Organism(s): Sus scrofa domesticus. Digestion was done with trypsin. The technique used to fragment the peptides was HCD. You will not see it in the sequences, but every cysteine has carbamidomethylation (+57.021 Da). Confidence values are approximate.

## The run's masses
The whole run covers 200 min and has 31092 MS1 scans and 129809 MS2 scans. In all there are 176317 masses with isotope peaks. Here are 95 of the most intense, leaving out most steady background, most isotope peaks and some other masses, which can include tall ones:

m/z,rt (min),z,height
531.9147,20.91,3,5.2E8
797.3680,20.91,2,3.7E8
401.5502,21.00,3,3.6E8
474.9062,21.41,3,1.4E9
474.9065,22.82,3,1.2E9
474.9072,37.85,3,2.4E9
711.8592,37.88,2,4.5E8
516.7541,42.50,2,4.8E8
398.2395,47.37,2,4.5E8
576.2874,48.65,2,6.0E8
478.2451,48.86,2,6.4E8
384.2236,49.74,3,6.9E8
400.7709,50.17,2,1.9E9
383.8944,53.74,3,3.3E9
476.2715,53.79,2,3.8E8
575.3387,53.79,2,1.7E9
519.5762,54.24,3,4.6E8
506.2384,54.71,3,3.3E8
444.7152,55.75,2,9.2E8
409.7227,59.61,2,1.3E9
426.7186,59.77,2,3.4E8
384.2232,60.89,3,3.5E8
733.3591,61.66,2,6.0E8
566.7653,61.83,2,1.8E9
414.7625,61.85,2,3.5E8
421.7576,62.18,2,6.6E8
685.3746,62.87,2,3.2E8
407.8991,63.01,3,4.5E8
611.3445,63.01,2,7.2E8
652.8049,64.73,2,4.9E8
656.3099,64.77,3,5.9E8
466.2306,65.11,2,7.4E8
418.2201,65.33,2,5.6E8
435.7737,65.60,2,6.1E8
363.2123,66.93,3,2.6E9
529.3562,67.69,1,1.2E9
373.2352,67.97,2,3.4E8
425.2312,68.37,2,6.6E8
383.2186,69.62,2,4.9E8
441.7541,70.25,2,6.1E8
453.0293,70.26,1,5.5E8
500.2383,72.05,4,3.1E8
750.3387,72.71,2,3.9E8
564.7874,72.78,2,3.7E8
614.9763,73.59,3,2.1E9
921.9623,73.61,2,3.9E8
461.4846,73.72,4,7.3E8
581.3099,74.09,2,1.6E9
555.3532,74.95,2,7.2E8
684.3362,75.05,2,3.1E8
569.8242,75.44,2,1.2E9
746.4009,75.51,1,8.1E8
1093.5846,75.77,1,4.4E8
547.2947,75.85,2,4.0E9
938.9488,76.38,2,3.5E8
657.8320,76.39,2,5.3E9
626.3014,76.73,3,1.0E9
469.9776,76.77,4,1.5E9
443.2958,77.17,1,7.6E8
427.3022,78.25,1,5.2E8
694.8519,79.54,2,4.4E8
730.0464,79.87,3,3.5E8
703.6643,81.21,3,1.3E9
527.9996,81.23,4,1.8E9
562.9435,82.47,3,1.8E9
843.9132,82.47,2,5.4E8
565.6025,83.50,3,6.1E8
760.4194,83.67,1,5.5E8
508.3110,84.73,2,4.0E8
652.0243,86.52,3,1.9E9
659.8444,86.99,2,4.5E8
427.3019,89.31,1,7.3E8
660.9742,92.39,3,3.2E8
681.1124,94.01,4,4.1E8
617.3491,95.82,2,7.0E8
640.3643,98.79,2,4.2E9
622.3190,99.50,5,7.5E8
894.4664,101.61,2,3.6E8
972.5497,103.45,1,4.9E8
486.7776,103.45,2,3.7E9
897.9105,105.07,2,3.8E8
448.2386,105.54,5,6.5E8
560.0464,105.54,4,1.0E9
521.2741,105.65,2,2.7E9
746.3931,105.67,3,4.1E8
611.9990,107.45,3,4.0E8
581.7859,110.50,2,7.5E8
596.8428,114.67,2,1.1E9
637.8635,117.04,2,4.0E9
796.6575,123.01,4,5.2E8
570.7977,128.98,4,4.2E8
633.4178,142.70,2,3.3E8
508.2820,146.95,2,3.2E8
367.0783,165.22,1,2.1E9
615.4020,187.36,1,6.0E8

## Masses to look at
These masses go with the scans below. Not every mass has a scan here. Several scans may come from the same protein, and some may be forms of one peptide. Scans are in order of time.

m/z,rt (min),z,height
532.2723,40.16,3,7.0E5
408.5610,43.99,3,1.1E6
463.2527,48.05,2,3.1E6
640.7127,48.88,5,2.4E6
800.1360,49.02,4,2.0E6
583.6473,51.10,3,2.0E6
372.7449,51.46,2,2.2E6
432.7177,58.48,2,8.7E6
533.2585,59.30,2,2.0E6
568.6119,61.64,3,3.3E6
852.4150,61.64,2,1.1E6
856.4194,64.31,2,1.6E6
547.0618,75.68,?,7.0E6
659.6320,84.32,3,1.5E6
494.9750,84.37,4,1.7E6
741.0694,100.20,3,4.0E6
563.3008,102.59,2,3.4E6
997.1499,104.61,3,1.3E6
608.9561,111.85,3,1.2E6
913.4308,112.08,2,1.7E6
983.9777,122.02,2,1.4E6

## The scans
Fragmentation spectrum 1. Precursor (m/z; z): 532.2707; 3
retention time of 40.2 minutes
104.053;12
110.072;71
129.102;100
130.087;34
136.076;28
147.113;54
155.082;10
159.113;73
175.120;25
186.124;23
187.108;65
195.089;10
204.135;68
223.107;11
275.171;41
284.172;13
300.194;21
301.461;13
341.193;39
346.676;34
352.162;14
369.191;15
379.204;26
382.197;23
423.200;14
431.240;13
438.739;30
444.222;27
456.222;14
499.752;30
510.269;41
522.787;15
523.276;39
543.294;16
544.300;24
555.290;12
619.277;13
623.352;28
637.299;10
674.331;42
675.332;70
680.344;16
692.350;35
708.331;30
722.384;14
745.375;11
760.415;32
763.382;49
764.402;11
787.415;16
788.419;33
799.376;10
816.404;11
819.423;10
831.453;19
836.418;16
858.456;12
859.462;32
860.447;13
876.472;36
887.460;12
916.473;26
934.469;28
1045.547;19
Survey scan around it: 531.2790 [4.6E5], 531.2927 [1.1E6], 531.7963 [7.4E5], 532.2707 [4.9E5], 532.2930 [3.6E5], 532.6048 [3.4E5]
Best match: KGSYNPSTHIYTAR
Reliability: 99%
Could also be: -
From: Beta-hexosaminidase (A0A4X1TFS8)
Fragment assignments:
110.07: imm H
675.33: b(12) 2+
510.27: y(4)
523.28: y(9) 2+
760.42: y(6)
136.08: imm Y
623.35: y(5)
175.12: y(1)
186.12: b(2)
1045.55: y(9)
423.20: int PSTH
431.24: y(7) 2+
Likely interfering peptide: RATDVMIAGK (2+), giving y(1) 147.11, y(2) 204.14, y(3) 275.17, b(4) 444.22, b(5) 543.29, b(6) 674.33, b(7) 787.42, b(8) 858.46

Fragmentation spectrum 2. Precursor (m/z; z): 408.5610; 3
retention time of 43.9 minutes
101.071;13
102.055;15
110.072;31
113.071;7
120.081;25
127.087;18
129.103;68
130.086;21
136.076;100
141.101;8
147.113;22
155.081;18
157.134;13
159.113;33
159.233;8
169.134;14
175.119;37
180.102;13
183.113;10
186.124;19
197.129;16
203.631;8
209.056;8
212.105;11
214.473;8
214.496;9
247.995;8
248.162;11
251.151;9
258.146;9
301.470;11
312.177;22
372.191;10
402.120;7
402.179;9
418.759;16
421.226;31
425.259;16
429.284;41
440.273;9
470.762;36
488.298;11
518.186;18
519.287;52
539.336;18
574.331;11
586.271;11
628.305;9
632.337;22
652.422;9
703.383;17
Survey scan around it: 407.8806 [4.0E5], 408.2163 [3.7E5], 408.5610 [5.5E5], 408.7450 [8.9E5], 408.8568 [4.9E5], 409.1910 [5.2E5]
Best match: no reliable match

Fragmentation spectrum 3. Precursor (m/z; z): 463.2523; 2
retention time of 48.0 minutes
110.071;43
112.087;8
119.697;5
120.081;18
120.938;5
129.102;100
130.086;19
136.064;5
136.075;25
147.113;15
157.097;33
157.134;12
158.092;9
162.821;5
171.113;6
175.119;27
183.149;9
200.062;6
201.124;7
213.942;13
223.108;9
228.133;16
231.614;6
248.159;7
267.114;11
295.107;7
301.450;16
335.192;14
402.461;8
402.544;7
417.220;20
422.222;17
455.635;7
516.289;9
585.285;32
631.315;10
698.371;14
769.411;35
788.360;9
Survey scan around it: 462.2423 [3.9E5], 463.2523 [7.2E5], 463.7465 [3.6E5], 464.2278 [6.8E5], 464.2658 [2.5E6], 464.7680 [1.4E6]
Best match: GVALYSSTK
Reliability: 99%
Could also be: -
From: Quinone oxidoreductase (CRYZ, Q0MVN8)
Fragment assignments:
129.10: a(2)
769.41: y(7)
157.10: b(2)
585.29: y(5)
136.08: imm Y
130.09: y(1)-NH3
422.22: y(4)
228.13: b(3)
147.11: y(1)
335.19: y(3)
698.37: y(6)
248.16: y(2)
171.11: int VA

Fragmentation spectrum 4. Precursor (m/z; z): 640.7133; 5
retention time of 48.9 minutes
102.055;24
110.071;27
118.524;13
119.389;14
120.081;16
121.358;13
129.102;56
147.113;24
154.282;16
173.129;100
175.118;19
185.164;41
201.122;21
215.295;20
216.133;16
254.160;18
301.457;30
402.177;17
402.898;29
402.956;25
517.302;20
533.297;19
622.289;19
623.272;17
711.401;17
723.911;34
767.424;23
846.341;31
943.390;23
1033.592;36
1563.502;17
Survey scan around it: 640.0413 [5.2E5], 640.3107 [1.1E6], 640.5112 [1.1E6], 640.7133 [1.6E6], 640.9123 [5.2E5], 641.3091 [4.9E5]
Best match: SLENETSNKEEDCQSPTSKPPKPEQPLK via the M+2 peak
Reliability: 55%
Could also be: -
From: Eukaryotic translation initiation factor 4B (A0A8D1VS30), if the peptide is right
Fragment assignments:
173.13: a(2)
129.10: y(1)-H2O
1033.59: y(9)
723.91: y(13) 2+
102.06: imm E
147.11: y(1)
767.42: y(14) 2+
201.12: b(2)
517.30: y(9) 2+
711.40: y(6)

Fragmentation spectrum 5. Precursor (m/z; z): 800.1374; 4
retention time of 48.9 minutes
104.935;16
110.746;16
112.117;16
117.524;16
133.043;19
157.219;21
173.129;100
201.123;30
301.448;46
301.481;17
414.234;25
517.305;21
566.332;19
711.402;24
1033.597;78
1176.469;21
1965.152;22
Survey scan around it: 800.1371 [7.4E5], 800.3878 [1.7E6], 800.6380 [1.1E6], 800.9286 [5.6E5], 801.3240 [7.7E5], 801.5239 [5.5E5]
Best match: SLENETSNKEEDCQSPTSKPPKPEQPLK
Reliability: 60%
Could also be: -
From: Eukaryotic translation initiation factor 4B (A0A8D1VS30), if the peptide is right
Fragment assignments:
173.13: a(2)
1033.60: y(9)
201.12: b(2)
414.23: int PTSK
711.40: y(6)
517.31: y(9) 2+
133.04: imm C(cam)

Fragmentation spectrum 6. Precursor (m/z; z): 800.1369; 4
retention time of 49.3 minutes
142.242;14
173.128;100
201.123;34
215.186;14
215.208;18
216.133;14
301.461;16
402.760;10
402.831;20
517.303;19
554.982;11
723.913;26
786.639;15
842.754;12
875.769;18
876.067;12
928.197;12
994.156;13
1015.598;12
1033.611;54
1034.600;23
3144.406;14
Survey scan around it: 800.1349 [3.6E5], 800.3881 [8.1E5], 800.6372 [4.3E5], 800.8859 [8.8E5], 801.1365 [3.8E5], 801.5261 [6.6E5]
Best match: SLENETSNKEEDCQSPTSKPPKPEQPLK
Reliability: 60%
Could also be: -
From: Eukaryotic translation initiation factor 4B (A0A8D1VS30), if the peptide is right
Fragment assignments:
173.13: a(2)
1033.61: y(9)
201.12: b(2)
723.91: y(13) 2+
517.30: y(9) 2+
875.77: y(23) 3+
216.13: int SK
1015.60: y(9)-H2O

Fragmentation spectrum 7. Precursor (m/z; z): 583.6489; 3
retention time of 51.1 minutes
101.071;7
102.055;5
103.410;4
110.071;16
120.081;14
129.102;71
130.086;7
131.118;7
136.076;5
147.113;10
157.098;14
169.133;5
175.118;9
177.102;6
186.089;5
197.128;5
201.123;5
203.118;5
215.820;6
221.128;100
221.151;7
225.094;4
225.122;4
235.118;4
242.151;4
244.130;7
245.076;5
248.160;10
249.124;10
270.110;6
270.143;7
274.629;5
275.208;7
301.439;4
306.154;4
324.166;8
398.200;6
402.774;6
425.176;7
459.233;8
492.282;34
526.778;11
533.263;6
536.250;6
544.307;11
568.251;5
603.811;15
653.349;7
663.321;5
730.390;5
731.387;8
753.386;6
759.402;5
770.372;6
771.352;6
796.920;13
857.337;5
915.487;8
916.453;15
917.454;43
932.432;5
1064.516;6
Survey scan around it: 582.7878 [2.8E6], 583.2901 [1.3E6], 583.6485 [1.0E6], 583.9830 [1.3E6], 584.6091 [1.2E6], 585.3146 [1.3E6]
Best match: GVSSLVGPHGVGASPGDKK
Reliability: 99%
Could also be: -
From: DIS3-like exonuclease 2 (DIS3L2, A0A8D1RBY4)
Fragment assignments:
129.10: a(2)
110.07: imm H
603.81: y(13) 2+
157.10: b(2)
796.92: y(17) 2+
526.78: y(11) 2+
544.31: y(5)
147.11: y(1)
915.49: y(10)
653.35: y(14) 2+
275.21: y(2)
244.13: b(3)
130.09: y(1)-NH3
398.20: int PGDK
270.11: int PGD
759.40: y(8)

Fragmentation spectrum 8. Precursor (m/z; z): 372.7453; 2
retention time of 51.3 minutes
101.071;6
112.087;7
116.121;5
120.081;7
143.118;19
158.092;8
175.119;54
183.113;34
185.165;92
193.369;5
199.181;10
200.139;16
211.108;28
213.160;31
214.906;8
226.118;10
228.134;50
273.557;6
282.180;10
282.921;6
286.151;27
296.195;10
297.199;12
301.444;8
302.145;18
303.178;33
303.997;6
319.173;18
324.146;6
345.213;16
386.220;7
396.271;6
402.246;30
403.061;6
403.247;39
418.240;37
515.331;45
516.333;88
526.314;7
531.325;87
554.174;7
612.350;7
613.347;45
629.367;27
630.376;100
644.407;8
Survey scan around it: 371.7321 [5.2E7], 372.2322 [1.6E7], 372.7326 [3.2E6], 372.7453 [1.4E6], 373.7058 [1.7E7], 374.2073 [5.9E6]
Best match: VIIVGSR via the M+1 peak
Reliability: 98%
Could also be: -
From: Quinone oxidoreductase (CRYZ, Q0MVN8)
Fragment assignments:
185.17: a(2)
531.33: y(5)
175.12: y(1)
418.24: y(4)
213.16: b(2)
319.17: y(3)
302.15: y(3)-NH3
158.09: y(1)-NH3
644.41: y(6)
112.09: imm R-NH3

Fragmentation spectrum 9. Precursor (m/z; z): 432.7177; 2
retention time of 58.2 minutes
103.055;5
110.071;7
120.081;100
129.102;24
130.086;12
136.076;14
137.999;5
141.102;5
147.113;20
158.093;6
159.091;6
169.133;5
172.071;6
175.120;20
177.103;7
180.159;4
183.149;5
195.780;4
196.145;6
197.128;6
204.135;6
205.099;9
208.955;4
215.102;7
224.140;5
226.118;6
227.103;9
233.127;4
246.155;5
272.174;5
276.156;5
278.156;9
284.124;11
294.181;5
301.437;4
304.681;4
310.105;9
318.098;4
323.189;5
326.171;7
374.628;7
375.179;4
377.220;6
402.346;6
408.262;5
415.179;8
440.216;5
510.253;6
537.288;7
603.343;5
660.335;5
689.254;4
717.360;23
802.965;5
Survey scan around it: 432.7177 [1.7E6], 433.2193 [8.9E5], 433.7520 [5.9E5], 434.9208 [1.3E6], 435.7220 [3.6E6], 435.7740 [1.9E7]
Best match: FGGPEVMK
Reliability: 98%
Could also be: -
From: Quinone oxidoreductase (CRYZ, Q0MVN8)
Fragment assignments:
120.08: imm F
129.10: y(1)-H2O
717.36: y(7)
147.11: y(1)
130.09: y(1)-NH3
284.12: int GPE
278.16: y(2)
205.10: b(2)
326.17: int PEV
177.10: a(2)
377.22: y(3)
660.34: y(6)

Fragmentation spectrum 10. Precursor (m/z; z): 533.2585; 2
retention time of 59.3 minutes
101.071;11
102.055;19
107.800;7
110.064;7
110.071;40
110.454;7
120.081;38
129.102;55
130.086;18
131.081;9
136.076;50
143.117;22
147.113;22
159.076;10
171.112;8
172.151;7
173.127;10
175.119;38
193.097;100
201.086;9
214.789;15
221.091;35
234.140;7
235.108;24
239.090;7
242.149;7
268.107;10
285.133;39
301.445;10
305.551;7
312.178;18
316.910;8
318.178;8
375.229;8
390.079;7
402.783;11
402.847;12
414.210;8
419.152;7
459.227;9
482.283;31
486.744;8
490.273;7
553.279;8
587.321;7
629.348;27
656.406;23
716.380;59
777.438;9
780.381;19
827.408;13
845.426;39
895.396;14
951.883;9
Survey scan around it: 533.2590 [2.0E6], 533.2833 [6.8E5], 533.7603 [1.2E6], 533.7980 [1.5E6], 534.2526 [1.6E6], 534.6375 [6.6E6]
Best match: GYESFGIHR
Reliability: 99%
Could also be: -
From: 1,4-alpha-glucan-branching enzyme (GBE1, A0A4X1UK09)
Fragment assignments:
193.10: a(2)
716.38: y(6)
136.08: imm Y
110.07: imm H
845.43: y(7)
120.08: imm F
175.12: y(1)
221.09: b(2)
482.28: y(4)
629.35: y(5)
235.11: int SF
143.12: int GI-CO
102.06: imm E
312.18: y(2)
827.41: y(7)-H2O
171.11: int GI
414.21: y(7)-H2O 2+
419.15: b(4)-H2O

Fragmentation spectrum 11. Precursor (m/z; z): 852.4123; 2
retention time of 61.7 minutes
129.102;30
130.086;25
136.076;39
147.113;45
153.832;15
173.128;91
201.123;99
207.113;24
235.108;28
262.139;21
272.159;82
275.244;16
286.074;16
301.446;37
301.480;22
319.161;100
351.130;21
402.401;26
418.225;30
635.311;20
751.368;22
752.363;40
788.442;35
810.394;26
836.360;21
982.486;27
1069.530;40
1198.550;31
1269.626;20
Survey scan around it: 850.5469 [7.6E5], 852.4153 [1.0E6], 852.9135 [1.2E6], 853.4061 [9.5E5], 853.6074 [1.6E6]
Best match: SIAYAESHDQALVGDK
Reliability: 99%
Could also be: -
From: 1,4-alpha-glucan-branching enzyme (GBE1, A0A4X1UK09)
Fragment assignments:
319.16: y(3)
201.12: b(2)
173.13: a(2)
272.16: b(3)
147.11: y(1)
1069.53: y(10)
752.36: y(14) 2+
136.08: imm Y
1198.55: y(11)
418.23: y(4)
129.10: y(1)-H2O
235.11: int AY
982.49: y(9)
130.09: y(1)-NH3
207.11: int AY-CO
262.14: y(2)
1269.63: y(12)
635.31: b(6)

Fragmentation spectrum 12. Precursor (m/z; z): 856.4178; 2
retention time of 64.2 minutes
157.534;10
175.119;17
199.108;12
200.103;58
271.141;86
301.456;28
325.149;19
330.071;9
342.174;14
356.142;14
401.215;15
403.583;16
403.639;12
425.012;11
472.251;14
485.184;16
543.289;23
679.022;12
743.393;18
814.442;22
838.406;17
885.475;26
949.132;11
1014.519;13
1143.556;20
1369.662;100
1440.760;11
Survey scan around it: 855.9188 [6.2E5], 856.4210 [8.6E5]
Best match: AQAAPEEEAATVAAPER via the M+1 peak
Reliability: 99%
Could also be: -
From: Neurabin-2 (A0A480L9H7)
Fragment assignments:
1369.66: y(13)
271.14: b(3)
200.10: b(2)
885.48: y(9)
543.29: y(5)
814.44: y(8)
1143.56: y(11)
325.15: b(4)-NH3
175.12: y(1)
485.18: int PEEE
401.22: y(3)
342.17: b(4)
472.25: y(4)
356.14: int PEE
1014.52: y(10)

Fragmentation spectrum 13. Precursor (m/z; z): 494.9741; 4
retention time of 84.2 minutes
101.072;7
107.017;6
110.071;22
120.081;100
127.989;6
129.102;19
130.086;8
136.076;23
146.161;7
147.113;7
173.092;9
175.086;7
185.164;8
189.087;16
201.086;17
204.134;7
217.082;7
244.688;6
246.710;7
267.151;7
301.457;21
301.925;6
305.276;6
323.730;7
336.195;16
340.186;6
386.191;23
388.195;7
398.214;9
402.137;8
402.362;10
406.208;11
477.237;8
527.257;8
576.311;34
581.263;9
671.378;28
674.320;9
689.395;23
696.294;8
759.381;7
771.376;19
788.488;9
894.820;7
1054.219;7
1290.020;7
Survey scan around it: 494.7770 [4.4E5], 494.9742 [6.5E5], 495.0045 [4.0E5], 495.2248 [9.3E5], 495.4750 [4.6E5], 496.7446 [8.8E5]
Best match: LDHNTDFFSEPFEHNK
Reliability: 90%
Could also be: -
From: 1,4-alpha-glucan-branching enzyme (GBE1, A0A4X1UK09)
Fragment assignments:
120.08: imm F
386.19: y(6) 2+
110.07: imm H
771.38: y(6)
129.10: y(1)-H2O
581.26: b(5)
674.32: y(5)
398.21: y(3)
130.09: y(1)-NH3
696.29: b(6)
527.26: y(4)
147.11: y(1)

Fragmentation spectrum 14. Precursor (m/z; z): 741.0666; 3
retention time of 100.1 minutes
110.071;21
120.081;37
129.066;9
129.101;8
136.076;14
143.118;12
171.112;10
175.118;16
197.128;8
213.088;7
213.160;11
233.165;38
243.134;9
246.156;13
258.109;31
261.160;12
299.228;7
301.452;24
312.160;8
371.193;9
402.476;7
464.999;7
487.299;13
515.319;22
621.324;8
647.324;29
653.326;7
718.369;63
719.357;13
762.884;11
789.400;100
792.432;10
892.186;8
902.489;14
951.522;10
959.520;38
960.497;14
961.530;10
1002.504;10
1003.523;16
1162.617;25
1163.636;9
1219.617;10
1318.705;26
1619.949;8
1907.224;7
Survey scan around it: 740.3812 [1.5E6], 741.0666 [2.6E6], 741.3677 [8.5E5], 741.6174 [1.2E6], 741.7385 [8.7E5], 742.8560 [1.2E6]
Best match: AGEIVLIHGASGGVGIAACQIAR via the M+1 peak
Reliability: 99%
Could also be: -
From: Quinone oxidoreductase (CRYZ, Q0MVN8)
Fragment assignments:
789.40: y(7)
718.37: y(6)
959.52: y(9)
258.11: b(3)
647.32: y(5)
1318.71: b(15)
1162.62: b(13)
110.07: imm H
175.12: y(1)
902.49: y(8)
487.30: y(4)
246.16: y(2)
143.12: int GI-CO
213.16: int IV
762.88: y(16) 2+
171.11: int GI
961.53: b(10)
371.19: b(4)
243.13: int EI
129.07: b(2)
621.32: y(13)-H2O 2+

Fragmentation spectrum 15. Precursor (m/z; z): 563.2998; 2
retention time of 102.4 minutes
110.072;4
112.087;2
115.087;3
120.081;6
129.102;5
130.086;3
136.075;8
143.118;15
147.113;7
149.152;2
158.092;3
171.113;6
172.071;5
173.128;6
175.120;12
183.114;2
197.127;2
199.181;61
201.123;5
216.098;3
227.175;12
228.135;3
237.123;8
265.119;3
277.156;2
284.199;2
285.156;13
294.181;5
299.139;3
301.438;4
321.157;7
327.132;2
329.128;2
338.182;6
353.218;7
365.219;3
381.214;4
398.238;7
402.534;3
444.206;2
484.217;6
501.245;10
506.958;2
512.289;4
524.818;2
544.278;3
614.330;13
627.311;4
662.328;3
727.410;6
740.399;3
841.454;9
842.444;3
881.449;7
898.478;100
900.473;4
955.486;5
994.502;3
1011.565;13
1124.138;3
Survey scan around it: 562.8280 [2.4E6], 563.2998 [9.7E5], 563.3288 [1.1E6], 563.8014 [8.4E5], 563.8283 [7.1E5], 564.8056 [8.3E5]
Best match: AVTNLDFAFK
Reliability: 85%
Could also be: AVNTLDFAFK (5%)
Two adjacent residues could be the other way round.
From: Beta-hexosaminidase (A0A4X1TFS8)
Fragment assignments, taking the likeliest candidate:
143.12: a(2)
147.11: y(1)
171.11: b(2)
120.08: imm F
955.49: y(8)
129.10: y(1)-H2O
294.18: y(2)
627.31: y(5)
512.29: y(4)
365.22: y(3)
130.09: y(1)-NH3
740.40: y(6)
277.16: y(2)-NH3

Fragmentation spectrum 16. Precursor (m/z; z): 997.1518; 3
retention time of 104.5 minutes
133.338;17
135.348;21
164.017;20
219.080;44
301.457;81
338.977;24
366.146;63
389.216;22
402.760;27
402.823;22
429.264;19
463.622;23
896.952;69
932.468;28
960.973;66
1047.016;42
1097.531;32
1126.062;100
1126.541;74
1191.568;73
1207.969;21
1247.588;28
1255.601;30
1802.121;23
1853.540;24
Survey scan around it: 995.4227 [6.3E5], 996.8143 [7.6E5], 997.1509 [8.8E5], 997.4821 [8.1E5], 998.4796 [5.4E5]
Best match: SMFLQMGTTAGAPGEAGGGAGPTEALRAPER via the M+1 peak
Reliability: 90%
Could also be: -
From: Neurabin-2 (A0A480L9H7)
Fragment assignments:
1126.06: y(25) 2+
1191.57: y(26) 2+
896.95: y(19) 2+
960.97: y(21) 2+
366.15: b(3)
219.08: b(2)
1047.02: y(23) 2+
1097.53: y(24) 2+
1255.60: y(27) 2+
932.47: y(20) 2+
389.22: int FLQ

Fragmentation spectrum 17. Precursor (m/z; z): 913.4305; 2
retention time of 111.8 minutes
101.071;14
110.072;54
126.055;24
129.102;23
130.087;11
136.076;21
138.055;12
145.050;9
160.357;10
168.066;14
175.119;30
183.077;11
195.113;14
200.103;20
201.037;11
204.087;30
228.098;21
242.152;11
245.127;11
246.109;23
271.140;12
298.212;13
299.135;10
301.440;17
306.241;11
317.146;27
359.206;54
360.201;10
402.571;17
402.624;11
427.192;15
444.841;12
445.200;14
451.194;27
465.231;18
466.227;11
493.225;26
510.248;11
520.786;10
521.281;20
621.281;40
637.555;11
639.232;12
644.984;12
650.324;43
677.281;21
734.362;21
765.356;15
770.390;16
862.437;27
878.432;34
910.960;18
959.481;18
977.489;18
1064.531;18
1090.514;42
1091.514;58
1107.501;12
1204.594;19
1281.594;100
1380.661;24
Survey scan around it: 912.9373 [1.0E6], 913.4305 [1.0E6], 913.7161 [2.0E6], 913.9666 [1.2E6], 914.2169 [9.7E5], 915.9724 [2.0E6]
Best match: SSAAQVGCSVLDEAFQR via the M+1 peak
Reliability: 99%
Could also be: -
From: Beta-hexosaminidase (A0A4X1TFS8)
Fragment assignments:
1281.59: y(11)
650.32: y(5)
878.43: y(7)
175.12: y(1)
317.15: b(4)
1380.66: y(12)
246.11: b(3)
228.10: b(3)-H2O
521.28: y(4)
977.49: y(8)
1064.53: y(9)
959.48: y(8)-H2O
765.36: y(6)
427.19: b(5)-H2O
101.07: imm Q
445.20: b(5)
271.14: int AAQ
299.14: b(4)-H2O

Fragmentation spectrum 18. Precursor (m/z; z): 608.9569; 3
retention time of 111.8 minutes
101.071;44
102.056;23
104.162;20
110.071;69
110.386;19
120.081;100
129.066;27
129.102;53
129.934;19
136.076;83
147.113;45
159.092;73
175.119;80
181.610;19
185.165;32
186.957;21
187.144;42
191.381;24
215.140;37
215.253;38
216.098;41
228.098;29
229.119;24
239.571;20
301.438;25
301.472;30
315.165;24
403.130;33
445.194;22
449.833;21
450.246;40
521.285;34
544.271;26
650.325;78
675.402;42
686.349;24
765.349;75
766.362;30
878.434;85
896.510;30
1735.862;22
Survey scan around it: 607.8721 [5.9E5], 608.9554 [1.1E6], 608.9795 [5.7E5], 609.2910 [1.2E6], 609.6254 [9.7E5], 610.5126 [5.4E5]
Best match: SSAAQVGCSVLDEAFQR
Reliability: 90%
Could also be: -
From: Beta-hexosaminidase (A0A4X1TFS8)
Fragment assignments:
120.08: imm F
878.43: y(7)
175.12: y(1)
650.33: y(5)
765.35: y(6)
101.07: imm Q
450.25: y(3)
521.29: y(4)
228.10: b(3)-H2O
544.27: b(6)
102.06: imm E

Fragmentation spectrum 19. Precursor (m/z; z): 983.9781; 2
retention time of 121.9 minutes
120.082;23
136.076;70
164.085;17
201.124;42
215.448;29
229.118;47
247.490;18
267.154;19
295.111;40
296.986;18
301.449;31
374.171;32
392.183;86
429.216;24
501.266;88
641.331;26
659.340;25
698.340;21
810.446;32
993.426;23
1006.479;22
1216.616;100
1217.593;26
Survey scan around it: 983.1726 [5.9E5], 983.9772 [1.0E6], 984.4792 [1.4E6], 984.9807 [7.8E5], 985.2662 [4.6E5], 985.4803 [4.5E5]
Best match: EVYMVEPLAFEGTPEQK
Reliability: 90%
Could also be: -
From: Beta-hexosaminidase (A0A4X1TFS8)
Fragment assignments:
1216.62: y(11)
501.27: y(4)
392.18: b(3)
136.08: imm Y
229.12: b(2)
201.12: a(2)
295.11: int YM
374.17: b(3)-H2O
641.33: y(6)-H2O
659.34: y(6)
120.08: imm F
1006.48: y(9)

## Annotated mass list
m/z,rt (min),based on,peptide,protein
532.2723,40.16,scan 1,KGSYNPSTHIYTAR,Beta-hexosaminidase (A0A4X1TFS8)
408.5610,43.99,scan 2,unknown,-
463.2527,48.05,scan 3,GVALYSSTK,CRYZ
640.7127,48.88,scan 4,SLENETSNKEEDCQSPTSKPPKPEQPLK via the M+2 peak (uncertain),"Eukaryotic translation initiation factor 4B (A0A8D1VS30), if the peptide is right"
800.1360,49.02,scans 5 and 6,SLENETSNKEEDCQSPTSKPPKPEQPLK (uncertain),"Eukaryotic translation initiation factor 4B (A0A8D1VS30), if the peptide is right"
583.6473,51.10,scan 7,GVSSLVGPHGVGASPGDKK,DIS3L2
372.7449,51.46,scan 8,VIIVGSR via the M+1 peak,CRYZ
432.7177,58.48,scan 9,FGGPEVMK,CRYZ
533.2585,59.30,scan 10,GYESFGIHR,GBE1
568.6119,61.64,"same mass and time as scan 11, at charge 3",SIAYAESHDQALVGDK,GBE1
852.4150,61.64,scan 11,SIAYAESHDQALVGDK,GBE1
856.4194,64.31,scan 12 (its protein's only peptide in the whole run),AQAAPEEEAATVAAPER via the M+1 peak,Neurabin-2 (A0A480L9H7) (rests on one peptide)
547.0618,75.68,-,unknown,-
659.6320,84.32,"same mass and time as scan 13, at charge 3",LDHNTDFFSEPFEHNK,GBE1
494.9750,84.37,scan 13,LDHNTDFFSEPFEHNK,GBE1
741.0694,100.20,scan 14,AGEIVLIHGASGGVGIAACQIAR via the M+1 peak,CRYZ
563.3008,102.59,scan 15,AVTNLDFAFK,Beta-hexosaminidase (A0A4X1TFS8)
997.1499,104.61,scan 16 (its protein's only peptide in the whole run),SMFLQMGTTAGAPGEAGGGAGPTEALRAPER via the M+1 peak,Neurabin-2 (A0A480L9H7) (rests on one peptide)
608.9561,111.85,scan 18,SSAAQVGCSVLDEAFQR,Beta-hexosaminidase (A0A4X1TFS8)
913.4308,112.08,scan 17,SSAAQVGCSVLDEAFQR via the M+1 peak,Beta-hexosaminidase (A0A4X1TFS8)
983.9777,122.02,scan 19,EVYMVEPLAFEGTPEQK,Beta-hexosaminidase (A0A4X1TFS8)

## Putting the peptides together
- Scans 1, 15, 17, 18 and 19: 4 peptides of Beta-hexosaminidase (A0A4X1TFS8). These scans cover residues 67-83, 240-253, 449-465 and 505-514 of its 545 residues.
- Scans 3, 8, 9 and 14: 4 peptides of Quinone oxidoreductase (CRYZ, Q0MVN8). These scans cover residues 16-23, 148-170, 243-249 and 268-276 of its 329 residues.
- Scans 10, 11 and 13: 3 peptides of 1,4-alpha-glucan-branching enzyme (GBE1, A0A4X1UK09). These scans cover residues 72-80, 473-488 and 663-678 of its 702 residues.
- Scans 12 and 16: 2 peptides of Neurabin-2 (A0A480L9H7). These scans cover residues 59-89 and 349-365 of its 818 residues.